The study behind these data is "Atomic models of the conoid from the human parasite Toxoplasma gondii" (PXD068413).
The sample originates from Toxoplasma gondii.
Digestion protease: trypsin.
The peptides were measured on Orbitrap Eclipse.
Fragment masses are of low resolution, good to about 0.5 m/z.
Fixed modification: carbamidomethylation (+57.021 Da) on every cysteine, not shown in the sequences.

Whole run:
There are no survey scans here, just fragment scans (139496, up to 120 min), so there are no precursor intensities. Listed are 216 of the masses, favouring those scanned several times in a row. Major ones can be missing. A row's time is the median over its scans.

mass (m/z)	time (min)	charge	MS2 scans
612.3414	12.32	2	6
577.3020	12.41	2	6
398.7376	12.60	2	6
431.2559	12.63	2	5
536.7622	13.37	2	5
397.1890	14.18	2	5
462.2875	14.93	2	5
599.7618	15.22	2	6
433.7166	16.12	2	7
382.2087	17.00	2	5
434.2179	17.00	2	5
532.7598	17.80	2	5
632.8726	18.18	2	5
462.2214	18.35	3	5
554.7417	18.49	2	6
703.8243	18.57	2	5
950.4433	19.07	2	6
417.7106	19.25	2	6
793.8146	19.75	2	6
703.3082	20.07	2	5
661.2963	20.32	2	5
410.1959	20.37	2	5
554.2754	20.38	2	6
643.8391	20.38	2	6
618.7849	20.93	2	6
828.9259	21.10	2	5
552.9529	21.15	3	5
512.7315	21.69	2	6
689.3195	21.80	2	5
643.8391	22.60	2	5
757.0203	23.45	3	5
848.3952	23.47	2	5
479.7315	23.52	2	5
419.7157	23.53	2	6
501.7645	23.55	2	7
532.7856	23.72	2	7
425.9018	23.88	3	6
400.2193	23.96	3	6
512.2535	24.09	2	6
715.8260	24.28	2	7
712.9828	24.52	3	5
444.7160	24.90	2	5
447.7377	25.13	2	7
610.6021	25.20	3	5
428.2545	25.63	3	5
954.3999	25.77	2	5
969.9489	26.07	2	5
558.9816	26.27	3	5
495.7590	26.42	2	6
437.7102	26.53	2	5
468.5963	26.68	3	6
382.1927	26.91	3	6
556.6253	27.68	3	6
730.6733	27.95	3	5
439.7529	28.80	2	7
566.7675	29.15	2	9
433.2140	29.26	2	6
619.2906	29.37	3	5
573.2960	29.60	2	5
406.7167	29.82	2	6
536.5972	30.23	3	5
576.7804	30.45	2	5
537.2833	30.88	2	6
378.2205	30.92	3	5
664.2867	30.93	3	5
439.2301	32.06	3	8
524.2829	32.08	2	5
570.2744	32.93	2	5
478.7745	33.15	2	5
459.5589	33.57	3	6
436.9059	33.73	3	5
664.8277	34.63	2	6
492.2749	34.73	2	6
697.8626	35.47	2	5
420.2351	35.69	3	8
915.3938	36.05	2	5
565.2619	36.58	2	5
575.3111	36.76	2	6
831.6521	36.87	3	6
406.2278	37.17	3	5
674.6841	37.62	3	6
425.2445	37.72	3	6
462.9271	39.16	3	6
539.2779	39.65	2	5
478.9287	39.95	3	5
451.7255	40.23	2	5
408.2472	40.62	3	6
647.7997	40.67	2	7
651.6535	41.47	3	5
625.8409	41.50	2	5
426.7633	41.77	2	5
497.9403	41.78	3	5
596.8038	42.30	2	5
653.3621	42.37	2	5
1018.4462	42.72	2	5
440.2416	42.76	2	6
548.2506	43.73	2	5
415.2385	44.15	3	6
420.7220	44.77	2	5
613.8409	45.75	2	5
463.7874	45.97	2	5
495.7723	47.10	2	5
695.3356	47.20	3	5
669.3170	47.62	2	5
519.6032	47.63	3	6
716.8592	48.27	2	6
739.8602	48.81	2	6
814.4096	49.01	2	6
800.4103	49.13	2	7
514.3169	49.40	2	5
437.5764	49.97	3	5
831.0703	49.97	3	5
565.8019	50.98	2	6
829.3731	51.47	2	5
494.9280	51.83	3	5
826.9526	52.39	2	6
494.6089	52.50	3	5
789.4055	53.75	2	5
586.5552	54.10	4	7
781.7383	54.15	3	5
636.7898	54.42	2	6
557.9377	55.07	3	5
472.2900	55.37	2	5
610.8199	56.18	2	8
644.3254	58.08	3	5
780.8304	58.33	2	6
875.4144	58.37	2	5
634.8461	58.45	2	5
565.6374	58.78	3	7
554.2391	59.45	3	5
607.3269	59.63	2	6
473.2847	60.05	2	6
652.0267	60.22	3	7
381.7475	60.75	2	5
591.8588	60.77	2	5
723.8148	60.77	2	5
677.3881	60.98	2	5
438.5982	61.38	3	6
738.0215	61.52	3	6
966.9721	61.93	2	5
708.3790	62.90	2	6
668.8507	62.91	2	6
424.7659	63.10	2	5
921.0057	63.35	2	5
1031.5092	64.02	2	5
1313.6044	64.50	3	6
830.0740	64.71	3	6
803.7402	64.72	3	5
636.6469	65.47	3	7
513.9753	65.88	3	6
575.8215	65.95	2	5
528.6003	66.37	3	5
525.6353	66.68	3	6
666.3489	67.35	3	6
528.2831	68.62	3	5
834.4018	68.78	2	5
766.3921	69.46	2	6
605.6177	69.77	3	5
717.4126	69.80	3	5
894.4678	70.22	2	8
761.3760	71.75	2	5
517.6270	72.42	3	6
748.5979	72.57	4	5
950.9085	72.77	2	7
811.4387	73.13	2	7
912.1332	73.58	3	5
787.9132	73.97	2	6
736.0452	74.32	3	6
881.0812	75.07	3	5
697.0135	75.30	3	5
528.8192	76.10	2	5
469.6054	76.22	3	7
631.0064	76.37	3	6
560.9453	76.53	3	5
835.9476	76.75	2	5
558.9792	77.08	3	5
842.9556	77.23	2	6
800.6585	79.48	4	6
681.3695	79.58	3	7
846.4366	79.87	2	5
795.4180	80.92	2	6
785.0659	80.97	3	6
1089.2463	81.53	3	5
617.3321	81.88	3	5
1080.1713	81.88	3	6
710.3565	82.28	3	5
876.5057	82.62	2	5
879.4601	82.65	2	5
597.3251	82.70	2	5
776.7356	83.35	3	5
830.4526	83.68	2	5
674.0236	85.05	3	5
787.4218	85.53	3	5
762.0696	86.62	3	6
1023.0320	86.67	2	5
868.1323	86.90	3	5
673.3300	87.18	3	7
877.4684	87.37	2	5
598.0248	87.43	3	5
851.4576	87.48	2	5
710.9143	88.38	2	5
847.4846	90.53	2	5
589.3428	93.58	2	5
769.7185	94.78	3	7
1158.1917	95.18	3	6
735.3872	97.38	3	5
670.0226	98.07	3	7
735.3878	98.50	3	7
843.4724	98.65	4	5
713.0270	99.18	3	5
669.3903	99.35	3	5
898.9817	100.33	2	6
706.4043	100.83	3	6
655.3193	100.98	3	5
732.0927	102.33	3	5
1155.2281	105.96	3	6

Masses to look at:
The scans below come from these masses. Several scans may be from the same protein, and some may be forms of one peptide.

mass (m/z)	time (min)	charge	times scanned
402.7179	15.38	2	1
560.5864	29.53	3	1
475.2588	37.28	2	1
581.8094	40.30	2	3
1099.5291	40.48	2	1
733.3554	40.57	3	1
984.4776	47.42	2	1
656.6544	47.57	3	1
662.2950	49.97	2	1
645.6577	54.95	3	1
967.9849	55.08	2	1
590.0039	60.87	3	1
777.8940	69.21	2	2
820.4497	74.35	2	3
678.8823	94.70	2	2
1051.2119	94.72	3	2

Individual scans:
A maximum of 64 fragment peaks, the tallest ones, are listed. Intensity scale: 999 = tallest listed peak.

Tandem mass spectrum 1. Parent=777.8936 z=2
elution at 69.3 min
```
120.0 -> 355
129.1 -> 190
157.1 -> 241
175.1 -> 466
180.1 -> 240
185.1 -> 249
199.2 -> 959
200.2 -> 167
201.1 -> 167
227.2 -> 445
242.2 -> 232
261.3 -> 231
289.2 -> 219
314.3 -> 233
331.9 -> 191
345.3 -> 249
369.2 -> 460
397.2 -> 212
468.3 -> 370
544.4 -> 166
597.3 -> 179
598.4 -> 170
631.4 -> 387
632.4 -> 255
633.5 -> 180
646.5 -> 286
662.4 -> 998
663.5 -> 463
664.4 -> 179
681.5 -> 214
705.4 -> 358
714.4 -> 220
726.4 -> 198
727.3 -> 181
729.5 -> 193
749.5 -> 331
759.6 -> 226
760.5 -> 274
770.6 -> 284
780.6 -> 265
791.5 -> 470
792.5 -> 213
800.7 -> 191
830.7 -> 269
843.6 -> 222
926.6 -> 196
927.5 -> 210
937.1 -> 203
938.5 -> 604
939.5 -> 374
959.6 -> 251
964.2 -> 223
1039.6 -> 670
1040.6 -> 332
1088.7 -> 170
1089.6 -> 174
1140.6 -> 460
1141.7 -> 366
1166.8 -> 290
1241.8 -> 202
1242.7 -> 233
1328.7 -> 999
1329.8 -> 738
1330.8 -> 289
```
Ions assigned:
175.1 y1
289.2 y3
662.4 y6
791.5 y7
938.5 y8
1039.6 y9
1140.6 y10
1241.8 y11
1328.7 y12
227.2 b2
314.3 b3
157.1 y1-18
199.2 a2
120.0 imm. F
663.5 y6 M+1
792.5 y7 M+1
939.5 y8 M+1
1040.6 y9 M+1
1141.7 y10 M+1
1329.8 y12 M+1
Best match: IISTTTFEPFEGGR
Confidence: 99%
Runners-up: none close

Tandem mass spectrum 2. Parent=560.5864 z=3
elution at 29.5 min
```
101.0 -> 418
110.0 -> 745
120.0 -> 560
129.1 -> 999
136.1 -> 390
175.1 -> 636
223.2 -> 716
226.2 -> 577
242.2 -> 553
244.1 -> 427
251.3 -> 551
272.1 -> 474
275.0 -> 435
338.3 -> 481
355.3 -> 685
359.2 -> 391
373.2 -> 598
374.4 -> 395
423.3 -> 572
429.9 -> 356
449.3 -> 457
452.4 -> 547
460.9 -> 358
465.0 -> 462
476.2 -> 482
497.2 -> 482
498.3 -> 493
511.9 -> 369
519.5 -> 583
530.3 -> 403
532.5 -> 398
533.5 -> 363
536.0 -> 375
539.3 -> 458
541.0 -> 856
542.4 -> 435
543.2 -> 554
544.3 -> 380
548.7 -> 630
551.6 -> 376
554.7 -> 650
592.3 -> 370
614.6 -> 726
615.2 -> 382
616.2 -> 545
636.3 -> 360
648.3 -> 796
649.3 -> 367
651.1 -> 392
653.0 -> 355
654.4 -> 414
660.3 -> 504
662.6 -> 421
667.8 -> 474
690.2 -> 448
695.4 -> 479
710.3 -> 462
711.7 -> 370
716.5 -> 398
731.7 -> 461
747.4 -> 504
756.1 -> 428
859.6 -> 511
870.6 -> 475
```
Ions assigned:
175.1 y1
272.1 y2
359.2 y3
648.3 y5
747.4 y6
244.1 b2
592.3 b5
554.7 precursor-18^3+
136.1 imm. Y
Best match: ENGYQGGVQVCESPR
Confidence: 99%
Runners-up: none close

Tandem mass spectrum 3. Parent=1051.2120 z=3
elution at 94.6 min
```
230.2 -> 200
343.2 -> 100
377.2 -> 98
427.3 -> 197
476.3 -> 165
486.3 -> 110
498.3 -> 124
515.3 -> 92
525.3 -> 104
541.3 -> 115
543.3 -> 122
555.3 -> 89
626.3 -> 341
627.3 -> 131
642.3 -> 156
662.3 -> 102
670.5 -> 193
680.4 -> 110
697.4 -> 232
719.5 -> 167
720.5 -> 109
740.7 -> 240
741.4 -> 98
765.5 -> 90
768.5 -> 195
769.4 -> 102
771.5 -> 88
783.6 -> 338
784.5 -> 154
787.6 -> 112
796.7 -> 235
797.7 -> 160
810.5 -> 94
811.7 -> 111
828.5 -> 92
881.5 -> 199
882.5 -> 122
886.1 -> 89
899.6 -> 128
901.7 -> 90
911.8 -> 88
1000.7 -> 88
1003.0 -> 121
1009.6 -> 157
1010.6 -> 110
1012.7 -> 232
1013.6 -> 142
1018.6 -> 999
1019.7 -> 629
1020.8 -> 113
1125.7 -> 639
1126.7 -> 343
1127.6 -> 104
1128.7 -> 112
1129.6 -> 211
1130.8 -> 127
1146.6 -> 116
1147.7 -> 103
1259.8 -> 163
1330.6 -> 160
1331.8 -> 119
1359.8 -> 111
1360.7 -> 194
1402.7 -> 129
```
Ions assigned:
377.2 y3
476.3 y4
662.3 y6
719.5 y7
1018.6 y10
1146.6 y11
1259.8 y12
1330.6 y13
765.5 y15^2+
230.2 b2
343.2 b3
828.5 b7
899.6 b8
1012.7 b9
1125.7 b10
911.8 b17^2+
1129.6 y11-17
810.5 b7-18
881.5 b8-18
1013.6 b9 M+1
1019.7 y10 M+1
1126.7 b10 M+1
1130.8 y11-17 M+1
1147.7 y11 M+1
1331.8 y13 M+1
Best match: TQIPQLM[+15.9949]ALIPAEEAQAALQPSDGSVVETK
Confidence: 98%
Runners-up: none close

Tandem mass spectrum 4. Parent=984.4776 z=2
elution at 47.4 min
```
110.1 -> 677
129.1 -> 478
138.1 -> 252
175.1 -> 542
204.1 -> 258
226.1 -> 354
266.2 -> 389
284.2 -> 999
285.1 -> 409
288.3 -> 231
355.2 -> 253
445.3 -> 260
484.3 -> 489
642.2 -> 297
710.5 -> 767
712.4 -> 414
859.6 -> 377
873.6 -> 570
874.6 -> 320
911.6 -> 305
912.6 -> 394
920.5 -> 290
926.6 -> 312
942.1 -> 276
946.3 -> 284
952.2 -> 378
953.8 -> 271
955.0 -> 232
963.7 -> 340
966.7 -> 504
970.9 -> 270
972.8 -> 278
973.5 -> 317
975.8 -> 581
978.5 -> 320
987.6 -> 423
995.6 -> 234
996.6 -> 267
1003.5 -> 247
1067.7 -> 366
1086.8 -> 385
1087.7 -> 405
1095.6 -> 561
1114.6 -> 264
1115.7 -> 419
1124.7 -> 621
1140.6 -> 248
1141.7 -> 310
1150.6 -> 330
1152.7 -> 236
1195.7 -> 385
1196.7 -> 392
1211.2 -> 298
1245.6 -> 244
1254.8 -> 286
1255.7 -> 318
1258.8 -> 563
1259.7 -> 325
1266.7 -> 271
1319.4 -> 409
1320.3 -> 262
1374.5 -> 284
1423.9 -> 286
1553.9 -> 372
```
Ions assigned:
284.2 y2
484.3 y4
710.5 y6
873.6 y7
987.6 y8
1124.7 y9
1195.7 y10
1423.9 y12
712.4 y12^2+
1095.6 b11
1258.8 b12
911.6 b17^2+
129.1 y1-18
266.2 y2-18
642.2 b7-18
975.8 precursor-18^2+
110.1 imm. H
874.6 y7 M+1
1259.7 b12 M+1
Best match: GGTSIEDIAHNYPESIHK
Confidence: 99%
Runners-up: none close

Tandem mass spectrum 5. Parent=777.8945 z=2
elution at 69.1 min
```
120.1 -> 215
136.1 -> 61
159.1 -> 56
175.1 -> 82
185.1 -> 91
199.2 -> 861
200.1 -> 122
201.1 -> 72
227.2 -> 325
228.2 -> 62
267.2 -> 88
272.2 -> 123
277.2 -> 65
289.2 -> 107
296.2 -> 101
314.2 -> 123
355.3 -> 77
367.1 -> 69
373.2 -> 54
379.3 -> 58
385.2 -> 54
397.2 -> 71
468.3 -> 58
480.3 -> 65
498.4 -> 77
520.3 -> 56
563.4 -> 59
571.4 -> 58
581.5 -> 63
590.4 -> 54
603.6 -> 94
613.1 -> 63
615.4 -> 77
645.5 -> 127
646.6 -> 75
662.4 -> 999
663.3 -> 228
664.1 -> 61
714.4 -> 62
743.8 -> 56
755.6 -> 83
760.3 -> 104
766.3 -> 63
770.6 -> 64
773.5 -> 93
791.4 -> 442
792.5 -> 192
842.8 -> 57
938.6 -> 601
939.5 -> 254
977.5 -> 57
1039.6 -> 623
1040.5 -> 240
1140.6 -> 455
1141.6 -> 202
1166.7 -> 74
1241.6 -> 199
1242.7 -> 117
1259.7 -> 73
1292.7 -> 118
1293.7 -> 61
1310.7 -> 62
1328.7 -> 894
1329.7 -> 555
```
The same precursor as scan 1 and at about the same time. Recurring here: that scan's y3, y6, y7, y8, y9, y10, y11 and y12.
Ions assigned:
175.1 y1
289.2 y3
662.4 y6
791.4 y7
938.6 y8
1039.6 y9
520.3 y9^2+
1140.6 y10
1241.6 y11
1328.7 y12
227.2 b2
314.2 b3
272.2 y3-17
773.5 y7-18
1310.7 y12-18
296.2 b3-18
397.2 b4-18
498.4 b5-18
199.2 a2
120.1 imm. F
663.3 y6 M+1
792.5 y7 M+1
939.5 y8 M+1
1040.5 y9 M+1
1141.6 y10 M+1
1242.7 y11 M+1
1329.7 y12 M+1
Best match: IISTTTFEPFEGGR
Confidence: 99%
Runners-up: none close

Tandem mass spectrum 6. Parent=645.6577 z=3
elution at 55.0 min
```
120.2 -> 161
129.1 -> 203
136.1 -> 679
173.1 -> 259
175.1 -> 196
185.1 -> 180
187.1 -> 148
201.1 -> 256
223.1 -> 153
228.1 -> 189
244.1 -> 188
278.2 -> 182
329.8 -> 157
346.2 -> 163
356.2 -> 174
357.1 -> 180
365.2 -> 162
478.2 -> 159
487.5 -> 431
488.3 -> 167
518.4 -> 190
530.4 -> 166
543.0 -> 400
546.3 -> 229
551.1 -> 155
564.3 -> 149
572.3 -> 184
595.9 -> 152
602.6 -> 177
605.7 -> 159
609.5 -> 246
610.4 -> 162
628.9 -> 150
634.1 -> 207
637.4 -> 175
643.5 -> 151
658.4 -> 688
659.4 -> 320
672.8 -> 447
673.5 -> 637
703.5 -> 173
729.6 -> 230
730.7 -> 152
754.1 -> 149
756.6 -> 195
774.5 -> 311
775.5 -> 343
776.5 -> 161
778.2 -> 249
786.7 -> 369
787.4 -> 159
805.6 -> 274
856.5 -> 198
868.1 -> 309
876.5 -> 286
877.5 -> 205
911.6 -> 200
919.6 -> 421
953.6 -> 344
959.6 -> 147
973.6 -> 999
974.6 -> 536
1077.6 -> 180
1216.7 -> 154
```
Ions assigned:
175.1 y1
658.4 y5
329.8 y5^2+
805.6 y6
876.5 y7
973.6 y8
487.5 y8^2+
1216.7 y10
672.8 y12^2+
729.6 y13^2+
786.7 y14^2+
868.1 y15^2+
911.6 y16^2+
201.1 b2
478.2 b4
530.4 b10^2+
346.2 b3-18
173.1 a2
120.2 imm. F
136.1 imm. Y
659.4 y5 M+1
877.5 y7 M+1
974.6 y8 M+1
Best match: LSYNLGADQPAFPEKER
Confidence: 99%
Runners-up: none close

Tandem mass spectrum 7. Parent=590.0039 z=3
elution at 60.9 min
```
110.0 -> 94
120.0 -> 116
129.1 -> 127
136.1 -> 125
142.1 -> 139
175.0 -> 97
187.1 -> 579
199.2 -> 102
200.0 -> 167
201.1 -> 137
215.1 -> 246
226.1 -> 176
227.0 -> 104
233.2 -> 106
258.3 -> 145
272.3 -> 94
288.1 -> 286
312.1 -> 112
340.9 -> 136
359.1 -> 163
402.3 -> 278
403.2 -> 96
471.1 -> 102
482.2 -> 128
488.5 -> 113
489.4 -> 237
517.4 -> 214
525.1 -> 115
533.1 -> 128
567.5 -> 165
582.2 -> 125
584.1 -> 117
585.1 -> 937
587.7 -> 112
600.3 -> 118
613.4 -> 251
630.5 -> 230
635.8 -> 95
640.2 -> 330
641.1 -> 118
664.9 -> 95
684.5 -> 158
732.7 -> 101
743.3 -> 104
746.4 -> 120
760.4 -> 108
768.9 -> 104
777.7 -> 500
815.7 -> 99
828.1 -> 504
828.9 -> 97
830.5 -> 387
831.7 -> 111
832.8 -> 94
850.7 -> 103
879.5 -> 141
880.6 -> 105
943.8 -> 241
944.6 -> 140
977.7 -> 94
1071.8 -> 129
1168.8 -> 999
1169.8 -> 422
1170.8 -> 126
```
Ions assigned:
402.3 y3
517.4 y4
630.5 y5
830.5 y7
943.8 y8
1071.8 y9
1168.8 y10
585.1 y10^2+
777.7 y14^2+
828.1 y15^2+
215.1 b2
600.3 b6
640.2 y11-18^2+
187.1 a2
584.1 precursor-18^3+
403.2 y3 M+1
831.7 y7 M+1
944.6 y8 M+1
1169.8 y10 M+1
Best match: ITDAAQPQLSLLDVRK
Confidence: 99%
Runners-up: none close

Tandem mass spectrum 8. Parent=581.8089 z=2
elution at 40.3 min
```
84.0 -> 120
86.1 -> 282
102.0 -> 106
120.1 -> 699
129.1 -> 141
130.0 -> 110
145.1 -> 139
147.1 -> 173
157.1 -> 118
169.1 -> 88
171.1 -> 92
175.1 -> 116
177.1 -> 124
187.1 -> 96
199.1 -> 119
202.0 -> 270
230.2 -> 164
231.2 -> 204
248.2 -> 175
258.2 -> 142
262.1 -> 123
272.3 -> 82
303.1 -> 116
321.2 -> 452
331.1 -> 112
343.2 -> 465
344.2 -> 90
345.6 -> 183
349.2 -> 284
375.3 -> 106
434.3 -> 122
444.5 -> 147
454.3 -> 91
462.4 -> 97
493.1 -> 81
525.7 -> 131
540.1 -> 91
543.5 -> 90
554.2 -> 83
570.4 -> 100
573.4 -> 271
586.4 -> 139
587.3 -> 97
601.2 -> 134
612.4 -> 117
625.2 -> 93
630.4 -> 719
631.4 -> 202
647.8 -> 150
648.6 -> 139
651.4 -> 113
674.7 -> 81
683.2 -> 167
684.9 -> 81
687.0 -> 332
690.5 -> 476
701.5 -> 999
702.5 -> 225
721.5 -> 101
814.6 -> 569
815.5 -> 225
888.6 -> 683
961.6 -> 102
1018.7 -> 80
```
Ions assigned:
147.1 y1
343.2 y3
630.4 y6
701.5 y7
814.6 y8
961.6 y9
1018.7 y10
145.1 b2
202.0 b3
349.2 b4
462.4 b5
129.1 y1-18
454.3 y4-18
612.4 y6-18
331.1 b4-18
321.2 a4
434.3 a5
86.1 imm. L/I
120.1 imm. F
631.4 y6 M+1
702.5 y7 M+1
815.5 y8 M+1
Best match: SGGFLAGTEPVK
Confidence: 99%
Runners-up: none close

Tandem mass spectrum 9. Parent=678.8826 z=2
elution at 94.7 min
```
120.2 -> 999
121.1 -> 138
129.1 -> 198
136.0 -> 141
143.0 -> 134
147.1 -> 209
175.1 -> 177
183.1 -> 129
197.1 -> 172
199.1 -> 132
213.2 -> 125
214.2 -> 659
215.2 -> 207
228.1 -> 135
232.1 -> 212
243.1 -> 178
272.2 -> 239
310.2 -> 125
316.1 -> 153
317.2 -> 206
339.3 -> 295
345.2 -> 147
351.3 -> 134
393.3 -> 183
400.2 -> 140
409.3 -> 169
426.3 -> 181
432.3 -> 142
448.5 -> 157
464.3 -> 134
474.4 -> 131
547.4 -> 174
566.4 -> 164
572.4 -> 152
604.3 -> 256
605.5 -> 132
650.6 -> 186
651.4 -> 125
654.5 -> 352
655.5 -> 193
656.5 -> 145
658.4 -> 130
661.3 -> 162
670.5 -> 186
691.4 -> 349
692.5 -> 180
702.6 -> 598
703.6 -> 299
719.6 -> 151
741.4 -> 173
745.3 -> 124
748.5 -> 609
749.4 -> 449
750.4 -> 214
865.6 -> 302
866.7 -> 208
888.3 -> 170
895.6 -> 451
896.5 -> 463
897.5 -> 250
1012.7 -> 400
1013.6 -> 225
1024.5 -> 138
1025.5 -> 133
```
Ions assigned:
393.3 y3
702.6 y6
865.6 y7
1012.7 y8
175.1 b2
232.1 b3
345.2 b4
129.1 y1-18
214.2 b3-18
464.3 a5
147.1 y1 or a2
474.4 b5-18 or y4-18
120.2 imm. F
136.0 imm. Y
703.6 y6 M+1
866.7 y7 M+1
1013.6 y8 M+1
Best match: SSGLFYPLVVFK
Confidence: 99%
Runners-up: none close

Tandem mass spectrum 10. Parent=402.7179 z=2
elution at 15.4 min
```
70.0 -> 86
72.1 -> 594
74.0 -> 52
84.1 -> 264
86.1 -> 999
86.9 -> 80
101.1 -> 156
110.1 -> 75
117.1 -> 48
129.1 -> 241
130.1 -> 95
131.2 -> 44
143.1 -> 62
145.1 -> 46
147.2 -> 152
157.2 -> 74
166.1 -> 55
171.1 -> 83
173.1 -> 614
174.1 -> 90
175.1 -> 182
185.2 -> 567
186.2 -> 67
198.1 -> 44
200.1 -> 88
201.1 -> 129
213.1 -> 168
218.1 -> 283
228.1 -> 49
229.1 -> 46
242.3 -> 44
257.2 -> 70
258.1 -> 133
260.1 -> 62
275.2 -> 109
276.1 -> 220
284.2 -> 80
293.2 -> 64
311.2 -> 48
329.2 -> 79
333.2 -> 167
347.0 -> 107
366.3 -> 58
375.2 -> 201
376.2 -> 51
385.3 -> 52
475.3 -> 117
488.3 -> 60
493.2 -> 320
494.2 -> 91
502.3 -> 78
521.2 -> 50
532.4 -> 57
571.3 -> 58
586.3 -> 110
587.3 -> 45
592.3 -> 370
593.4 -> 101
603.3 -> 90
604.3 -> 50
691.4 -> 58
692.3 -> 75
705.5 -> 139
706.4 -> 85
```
Ions assigned:
147.2 y1
218.1 y2
333.2 y3
493.2 y4
592.3 y5
705.5 y6
213.1 b2
587.3 b5
129.1 y1-18
200.1 y2-18
475.3 y4-18
185.2 a2
284.2 a3
86.1 imm. L/I
494.2 y4 M+1
593.4 y5 M+1
Best match: VLVCDAK
Confidence: 95%
Runners-up: none close

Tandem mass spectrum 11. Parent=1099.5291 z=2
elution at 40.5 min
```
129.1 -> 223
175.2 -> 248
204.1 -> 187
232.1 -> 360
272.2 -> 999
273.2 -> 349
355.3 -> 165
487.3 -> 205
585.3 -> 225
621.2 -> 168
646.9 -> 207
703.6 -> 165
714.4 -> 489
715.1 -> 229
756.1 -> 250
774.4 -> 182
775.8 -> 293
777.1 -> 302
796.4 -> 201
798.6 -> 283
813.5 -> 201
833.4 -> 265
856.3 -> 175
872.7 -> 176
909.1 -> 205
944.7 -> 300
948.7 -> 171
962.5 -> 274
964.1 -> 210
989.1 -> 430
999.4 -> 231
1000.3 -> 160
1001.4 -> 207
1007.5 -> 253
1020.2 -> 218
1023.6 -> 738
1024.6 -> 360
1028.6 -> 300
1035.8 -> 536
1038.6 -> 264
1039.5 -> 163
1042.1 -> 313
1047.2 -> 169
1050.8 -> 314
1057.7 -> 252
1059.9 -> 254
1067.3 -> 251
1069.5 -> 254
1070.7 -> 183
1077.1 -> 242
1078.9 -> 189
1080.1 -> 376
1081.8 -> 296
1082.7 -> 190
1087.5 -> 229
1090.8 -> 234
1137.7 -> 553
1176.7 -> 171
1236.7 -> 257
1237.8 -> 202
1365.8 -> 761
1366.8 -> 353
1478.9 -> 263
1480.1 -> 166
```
Ions assigned:
175.2 y1
232.1 y2
585.3 y5
714.4 y6
813.5 y7
1023.6 y9
1137.7 y10
1236.7 y11
1365.8 y12
1478.9 y13
833.4 b7
962.5 b8
796.4 y7-17
1090.8 precursor-18^2+
1024.6 y9 M+1
1237.8 y11 M+1
1366.8 y12 M+1
1480.1 y13 M+1
Best match: SKDCTQIEVNPLVETHDGR
Confidence: 98%
Runners-up: none close

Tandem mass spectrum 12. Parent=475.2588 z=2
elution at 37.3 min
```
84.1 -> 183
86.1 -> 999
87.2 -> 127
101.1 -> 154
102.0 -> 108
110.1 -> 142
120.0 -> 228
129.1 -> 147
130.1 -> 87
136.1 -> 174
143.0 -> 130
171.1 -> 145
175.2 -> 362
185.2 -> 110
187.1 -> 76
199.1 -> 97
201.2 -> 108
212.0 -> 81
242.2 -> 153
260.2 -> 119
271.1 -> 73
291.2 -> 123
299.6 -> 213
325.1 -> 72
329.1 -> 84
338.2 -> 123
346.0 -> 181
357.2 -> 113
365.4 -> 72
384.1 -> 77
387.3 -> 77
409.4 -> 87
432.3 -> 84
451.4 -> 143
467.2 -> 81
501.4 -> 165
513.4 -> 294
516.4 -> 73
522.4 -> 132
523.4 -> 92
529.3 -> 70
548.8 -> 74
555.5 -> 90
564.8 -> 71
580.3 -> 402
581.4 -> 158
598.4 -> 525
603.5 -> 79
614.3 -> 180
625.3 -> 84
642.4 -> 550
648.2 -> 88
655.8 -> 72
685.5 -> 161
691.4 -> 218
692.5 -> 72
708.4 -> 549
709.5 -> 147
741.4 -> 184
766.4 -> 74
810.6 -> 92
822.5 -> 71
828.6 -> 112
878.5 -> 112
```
Ions assigned:
175.2 y1
338.2 y2
451.4 y3
580.3 y4
708.4 y5
878.5 y7
129.1 b2
242.2 b3
691.4 y5-17
101.1 a2
86.1 imm. L/I
136.1 imm. Y
581.4 y4 M+1
692.5 y5-17 M+1
709.5 y5 M+1
Best match: AGLQELYR
Confidence: 99%
Runners-up: none close

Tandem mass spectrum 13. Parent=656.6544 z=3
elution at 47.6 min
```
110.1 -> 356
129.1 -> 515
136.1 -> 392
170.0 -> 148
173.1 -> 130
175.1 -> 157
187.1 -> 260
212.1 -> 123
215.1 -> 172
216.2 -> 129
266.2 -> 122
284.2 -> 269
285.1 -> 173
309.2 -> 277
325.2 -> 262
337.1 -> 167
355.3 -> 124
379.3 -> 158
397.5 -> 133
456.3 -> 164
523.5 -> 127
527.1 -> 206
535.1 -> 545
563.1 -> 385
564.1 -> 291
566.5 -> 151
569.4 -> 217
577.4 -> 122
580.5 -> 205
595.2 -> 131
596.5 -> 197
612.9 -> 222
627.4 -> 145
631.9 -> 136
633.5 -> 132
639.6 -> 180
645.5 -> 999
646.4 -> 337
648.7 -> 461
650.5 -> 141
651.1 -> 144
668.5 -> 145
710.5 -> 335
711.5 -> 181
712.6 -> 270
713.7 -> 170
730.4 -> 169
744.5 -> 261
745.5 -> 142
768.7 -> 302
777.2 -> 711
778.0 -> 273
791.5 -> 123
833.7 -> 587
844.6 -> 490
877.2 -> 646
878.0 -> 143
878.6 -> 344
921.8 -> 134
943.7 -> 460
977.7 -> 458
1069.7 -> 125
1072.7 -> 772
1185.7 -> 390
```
Same neutral mass as scan 4, in a different charge state and at about the same time. Shared peaks include scan 4's y2, y6 and y12^2+.
Ions assigned:
284.2 y2
397.5 y3
710.5 y6
563.1 y9^2+
712.6 y12^2+
777.2 y13^2+
833.7 y14^2+
877.2 y15^2+
844.6 b9
129.1 y1-18
266.2 y2-18
379.3 y3-18
110.1 imm. H
136.1 imm. Y
711.5 y6 M+1
Best match: GGTSIEDIAHNYPESIHK
Confidence: 99%
Runners-up: none close

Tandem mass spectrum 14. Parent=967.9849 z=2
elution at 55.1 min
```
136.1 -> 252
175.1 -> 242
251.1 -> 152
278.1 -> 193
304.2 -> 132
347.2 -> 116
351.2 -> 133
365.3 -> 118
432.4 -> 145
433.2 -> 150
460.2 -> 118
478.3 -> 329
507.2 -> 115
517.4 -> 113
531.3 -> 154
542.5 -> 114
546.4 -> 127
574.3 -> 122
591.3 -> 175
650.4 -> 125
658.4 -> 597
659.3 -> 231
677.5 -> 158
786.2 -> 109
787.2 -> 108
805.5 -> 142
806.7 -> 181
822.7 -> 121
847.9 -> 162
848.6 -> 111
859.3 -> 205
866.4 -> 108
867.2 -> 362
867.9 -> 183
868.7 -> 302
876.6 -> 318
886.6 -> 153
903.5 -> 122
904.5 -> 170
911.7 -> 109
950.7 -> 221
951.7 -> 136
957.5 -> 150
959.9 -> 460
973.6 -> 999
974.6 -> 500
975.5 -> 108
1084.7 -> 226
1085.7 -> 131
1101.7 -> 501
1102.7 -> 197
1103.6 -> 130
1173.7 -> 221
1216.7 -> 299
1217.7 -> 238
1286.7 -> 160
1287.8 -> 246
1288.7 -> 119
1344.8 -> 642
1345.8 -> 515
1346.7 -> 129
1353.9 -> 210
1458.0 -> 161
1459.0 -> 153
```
The same neutral mass as scan 6, at another charge and at about the same time. Shared peaks include that scan's b4, y1, y5, y6, y7, y8, y10 and y16^2+.
Ions assigned:
175.1 y1
304.2 y2
432.4 y3
658.4 y5
805.5 y6
876.6 y7
973.6 y8
1101.7 y9
1216.7 y10
1287.8 y11
1344.8 y12
1458.0 y13
911.7 y16^2+
478.3 b4
591.3 b5
1084.7 y9-17
574.3 b5-17
959.9 precursor-17^2+
136.1 imm. Y
659.3 y5 M+1
974.6 y8 M+1
1085.7 y9-17 M+1
1102.7 y9 M+1
1217.7 y10 M+1
1288.7 y11 M+1
1345.8 y12 M+1
1459.0 y13 M+1
Best match: LSYNLGADQPAFPEKER
Confidence: 99%
Runners-up: none close

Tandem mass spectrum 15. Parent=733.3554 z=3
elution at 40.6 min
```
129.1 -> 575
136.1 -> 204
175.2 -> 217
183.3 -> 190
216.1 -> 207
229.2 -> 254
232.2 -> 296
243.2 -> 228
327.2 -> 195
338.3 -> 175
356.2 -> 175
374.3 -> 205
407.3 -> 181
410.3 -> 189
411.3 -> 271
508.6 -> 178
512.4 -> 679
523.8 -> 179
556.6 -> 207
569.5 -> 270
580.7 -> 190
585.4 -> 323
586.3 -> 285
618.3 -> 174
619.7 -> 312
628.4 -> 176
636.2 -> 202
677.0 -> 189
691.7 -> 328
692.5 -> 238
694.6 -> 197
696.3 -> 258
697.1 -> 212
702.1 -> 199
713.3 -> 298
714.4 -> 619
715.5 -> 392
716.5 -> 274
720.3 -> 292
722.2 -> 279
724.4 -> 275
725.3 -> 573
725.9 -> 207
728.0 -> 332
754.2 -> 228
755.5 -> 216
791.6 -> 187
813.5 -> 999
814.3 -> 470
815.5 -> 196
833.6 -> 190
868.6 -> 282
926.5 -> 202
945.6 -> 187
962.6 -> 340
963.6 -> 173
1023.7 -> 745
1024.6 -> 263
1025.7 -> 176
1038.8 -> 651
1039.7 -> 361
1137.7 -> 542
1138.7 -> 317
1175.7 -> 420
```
The same neutral mass as scan 11, in a different charge state and at about the same time. Recurring here: scan 11's b8, y1, y2, y5, y6, y7, y9 and y10.
Ions assigned:
175.2 y1
232.2 y2
585.4 y5
714.4 y6
813.5 y7
1023.7 y9
512.4 y9^2+
1137.7 y10
569.5 y10^2+
216.1 b2
720.3 b6
833.6 b7
962.6 b8
1175.7 b10
945.6 b8-17
926.5 b16^2+ or y8
814.3 y7 M+1
963.6 b8 M+1
1024.6 y9 M+1
1138.7 y10 M+1
Best match: SKDCTQIEVNPLVETHDGR
Confidence: 99%
Runners-up: none close

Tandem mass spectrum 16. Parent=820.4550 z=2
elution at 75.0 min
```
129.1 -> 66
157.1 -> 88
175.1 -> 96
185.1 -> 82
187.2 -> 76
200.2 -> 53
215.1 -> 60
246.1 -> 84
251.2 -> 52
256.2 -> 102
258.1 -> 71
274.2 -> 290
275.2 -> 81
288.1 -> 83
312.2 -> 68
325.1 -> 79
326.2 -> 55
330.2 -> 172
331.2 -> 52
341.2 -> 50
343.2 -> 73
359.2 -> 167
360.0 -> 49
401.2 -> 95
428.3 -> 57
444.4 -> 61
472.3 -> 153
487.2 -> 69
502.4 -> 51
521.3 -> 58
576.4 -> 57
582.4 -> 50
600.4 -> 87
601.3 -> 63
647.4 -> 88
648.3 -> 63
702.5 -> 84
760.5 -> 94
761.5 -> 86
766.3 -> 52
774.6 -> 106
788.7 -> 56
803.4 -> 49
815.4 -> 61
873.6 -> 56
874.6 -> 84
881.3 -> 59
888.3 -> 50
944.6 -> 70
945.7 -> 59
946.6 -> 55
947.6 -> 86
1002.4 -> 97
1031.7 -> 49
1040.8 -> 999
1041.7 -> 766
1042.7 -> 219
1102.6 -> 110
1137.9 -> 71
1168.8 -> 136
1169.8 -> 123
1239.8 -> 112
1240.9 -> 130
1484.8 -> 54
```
Against scan 7, this peptide measures about 128.09 Da lighter. Recurring here: scan 7's b2 and b6. Shifted by that mass: that scan's y3 to 274.2 (y2 here), y5 to 502.4 (y4 here), y7 to 702.5 (y6 here), y8 to 815.4 (y7 here), y10 to 1040.8 (y9 here).
Ions assigned:
175.1 y1
274.2 y2
502.4 y4
702.5 y6
815.4 y7
1040.8 y9
1168.8 y10
1239.8 y11
215.1 b2
330.2 b3
401.2 b4
472.3 b5
600.4 b6
157.1 y1-18
256.2 y2-18
312.2 b3-18
582.4 b6-18
187.2 a2
444.4 a5
1041.7 y9 M+1
1169.8 y10 M+1
Best match: ITDAAQPQLSLLDVR
Confidence: 99%
Runners-up: none close

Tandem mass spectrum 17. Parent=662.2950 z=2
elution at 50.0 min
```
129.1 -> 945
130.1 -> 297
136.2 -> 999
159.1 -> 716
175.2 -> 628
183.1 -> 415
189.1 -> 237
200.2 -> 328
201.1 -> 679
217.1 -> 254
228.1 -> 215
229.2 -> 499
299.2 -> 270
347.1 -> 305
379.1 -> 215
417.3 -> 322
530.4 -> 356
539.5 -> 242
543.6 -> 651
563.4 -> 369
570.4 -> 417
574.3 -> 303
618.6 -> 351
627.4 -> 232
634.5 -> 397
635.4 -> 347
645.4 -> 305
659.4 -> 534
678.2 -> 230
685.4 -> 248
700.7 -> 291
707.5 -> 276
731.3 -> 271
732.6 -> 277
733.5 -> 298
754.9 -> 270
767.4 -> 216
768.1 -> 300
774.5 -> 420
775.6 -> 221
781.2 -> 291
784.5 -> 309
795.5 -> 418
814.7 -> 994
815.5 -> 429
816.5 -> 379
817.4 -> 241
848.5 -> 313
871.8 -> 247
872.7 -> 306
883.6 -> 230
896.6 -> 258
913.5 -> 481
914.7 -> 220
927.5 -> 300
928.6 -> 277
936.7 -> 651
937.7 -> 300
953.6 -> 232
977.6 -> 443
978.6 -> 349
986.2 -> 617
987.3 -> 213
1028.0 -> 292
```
Ions assigned:
175.2 y1
379.1 y3
563.4 y5
634.5 y6
733.5 y7
848.5 y8
977.6 y9
347.1 b2
978.6 y9 M+1
Best match: WCEDVAAIGM[+15.9949]R
Confidence: 99%
Runners-up: none close

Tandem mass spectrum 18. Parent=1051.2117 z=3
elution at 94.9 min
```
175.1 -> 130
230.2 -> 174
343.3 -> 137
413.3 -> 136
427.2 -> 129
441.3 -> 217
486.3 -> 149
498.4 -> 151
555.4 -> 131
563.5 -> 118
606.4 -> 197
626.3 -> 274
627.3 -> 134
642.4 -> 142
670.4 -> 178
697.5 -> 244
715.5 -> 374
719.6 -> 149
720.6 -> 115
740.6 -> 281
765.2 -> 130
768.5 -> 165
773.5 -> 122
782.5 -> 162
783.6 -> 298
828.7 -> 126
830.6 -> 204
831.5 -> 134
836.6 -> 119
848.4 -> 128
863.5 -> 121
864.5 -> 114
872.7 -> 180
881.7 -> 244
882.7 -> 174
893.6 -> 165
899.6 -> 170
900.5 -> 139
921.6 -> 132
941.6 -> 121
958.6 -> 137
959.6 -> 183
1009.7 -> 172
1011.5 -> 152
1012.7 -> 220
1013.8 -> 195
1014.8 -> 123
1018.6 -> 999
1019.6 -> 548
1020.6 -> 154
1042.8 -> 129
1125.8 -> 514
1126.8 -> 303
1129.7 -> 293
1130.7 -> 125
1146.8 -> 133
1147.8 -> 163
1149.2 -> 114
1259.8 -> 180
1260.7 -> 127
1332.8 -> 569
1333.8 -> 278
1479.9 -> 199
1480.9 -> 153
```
Same precursor as scan 3 and at about the same time. The peaks in common include scan 3's b3, b8, b9, b10, y7, y10, y11 and y12.
Ions assigned:
719.6 y7
921.6 y9
1018.6 y10
1146.8 y11
1259.8 y12
230.2 b2
343.3 b3
899.6 b8
1012.7 b9
1125.8 b10
1019.6 y10 M+1
1126.8 b10 M+1
1260.7 y12 M+1
Best match: TQIPQLM[+15.9949]ALIPAEEAQAALQPSDGSVVETK
Confidence: 90%
Runners-up: none close

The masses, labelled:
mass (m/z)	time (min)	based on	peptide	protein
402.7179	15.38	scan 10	VLVCDAK	Succinate--CoA ligase [ADP-forming] subunit beta, mitochondrial (A0A125YHZ4)
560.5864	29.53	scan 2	ENGYQGGVQVCESPR	Succinate--CoA ligase [ADP-forming] subunit beta, mitochondrial (A0A125YHZ4)
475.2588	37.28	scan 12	AGLQELYR	Sarcalumenin/eps15 family protein (A0A125YPI0)
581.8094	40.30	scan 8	SGGFLAGTEPVK	Myosin J (A0A7J6K1W9)
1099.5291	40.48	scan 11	SKDCTQIEVNPLVETHDGR	Succinate--CoA ligase [ADP-forming] subunit beta, mitochondrial (A0A125YHZ4)
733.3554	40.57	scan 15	SKDCTQIEVNPLVETHDGR	Succinate--CoA ligase [ADP-forming] subunit beta, mitochondrial (A0A125YHZ4)
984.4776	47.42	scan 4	GGTSIEDIAHNYPESIHK	Succinate--CoA ligase [ADP-forming] subunit beta, mitochondrial (A0A125YHZ4)
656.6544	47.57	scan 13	GGTSIEDIAHNYPESIHK	Succinate--CoA ligase [ADP-forming] subunit beta, mitochondrial (A0A125YHZ4)
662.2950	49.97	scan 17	WCEDVAAIGM[+15.9949]R	Myosin J (A0A7J6K1W9)
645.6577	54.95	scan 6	LSYNLGADQPAFPEKER	Myosin J (A0A7J6K1W9)
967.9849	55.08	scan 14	LSYNLGADQPAFPEKER	Myosin J (A0A7J6K1W9)
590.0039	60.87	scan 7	ITDAAQPQLSLLDVRK	Myosin J (A0A7J6K1W9)
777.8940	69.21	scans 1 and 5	IISTTTFEPFEGGR	Myosin J (A0A7J6K1W9)
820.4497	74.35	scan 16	ITDAAQPQLSLLDVR	Myosin J (A0A7J6K1W9)
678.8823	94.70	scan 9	SSGLFYPLVVFK	Insulin-degrading enzyme (S8GCX7)
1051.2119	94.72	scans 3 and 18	TQIPQLM[+15.9949]ALIPAEEAQAALQPSDGSVVETK	Sarcalumenin/eps15 family protein (A0A125YPI0)

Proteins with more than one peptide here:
- Scans 1, 5, 6, 7, 8, 14, 16 and 17: 6 peptides of Myosin J (TGRH88_072430, A0A7J6K1W9). These scans cover residues 2136-2149, 2201-2212, 2334-2350, 2422-2432 and 2566-2581 of its 2592 residues.
- Scans 2, 4, 10, 11, 13 and 15: 4 peptides of Succinate--CoA ligase [ADP-forming] subunit beta, mitochondrial (TGME49_309752, A0A125YHZ4). These scans cover residues 141-155, 217-234 and 278-303 of its 498 residues.
- Scans 3, 12 and 18: 2 peptides of Sarcalumenin/eps15 family protein (TGME49_231210, A0A125YPI0). These scans cover residues 26-33 and 389-418 of its 594 residues.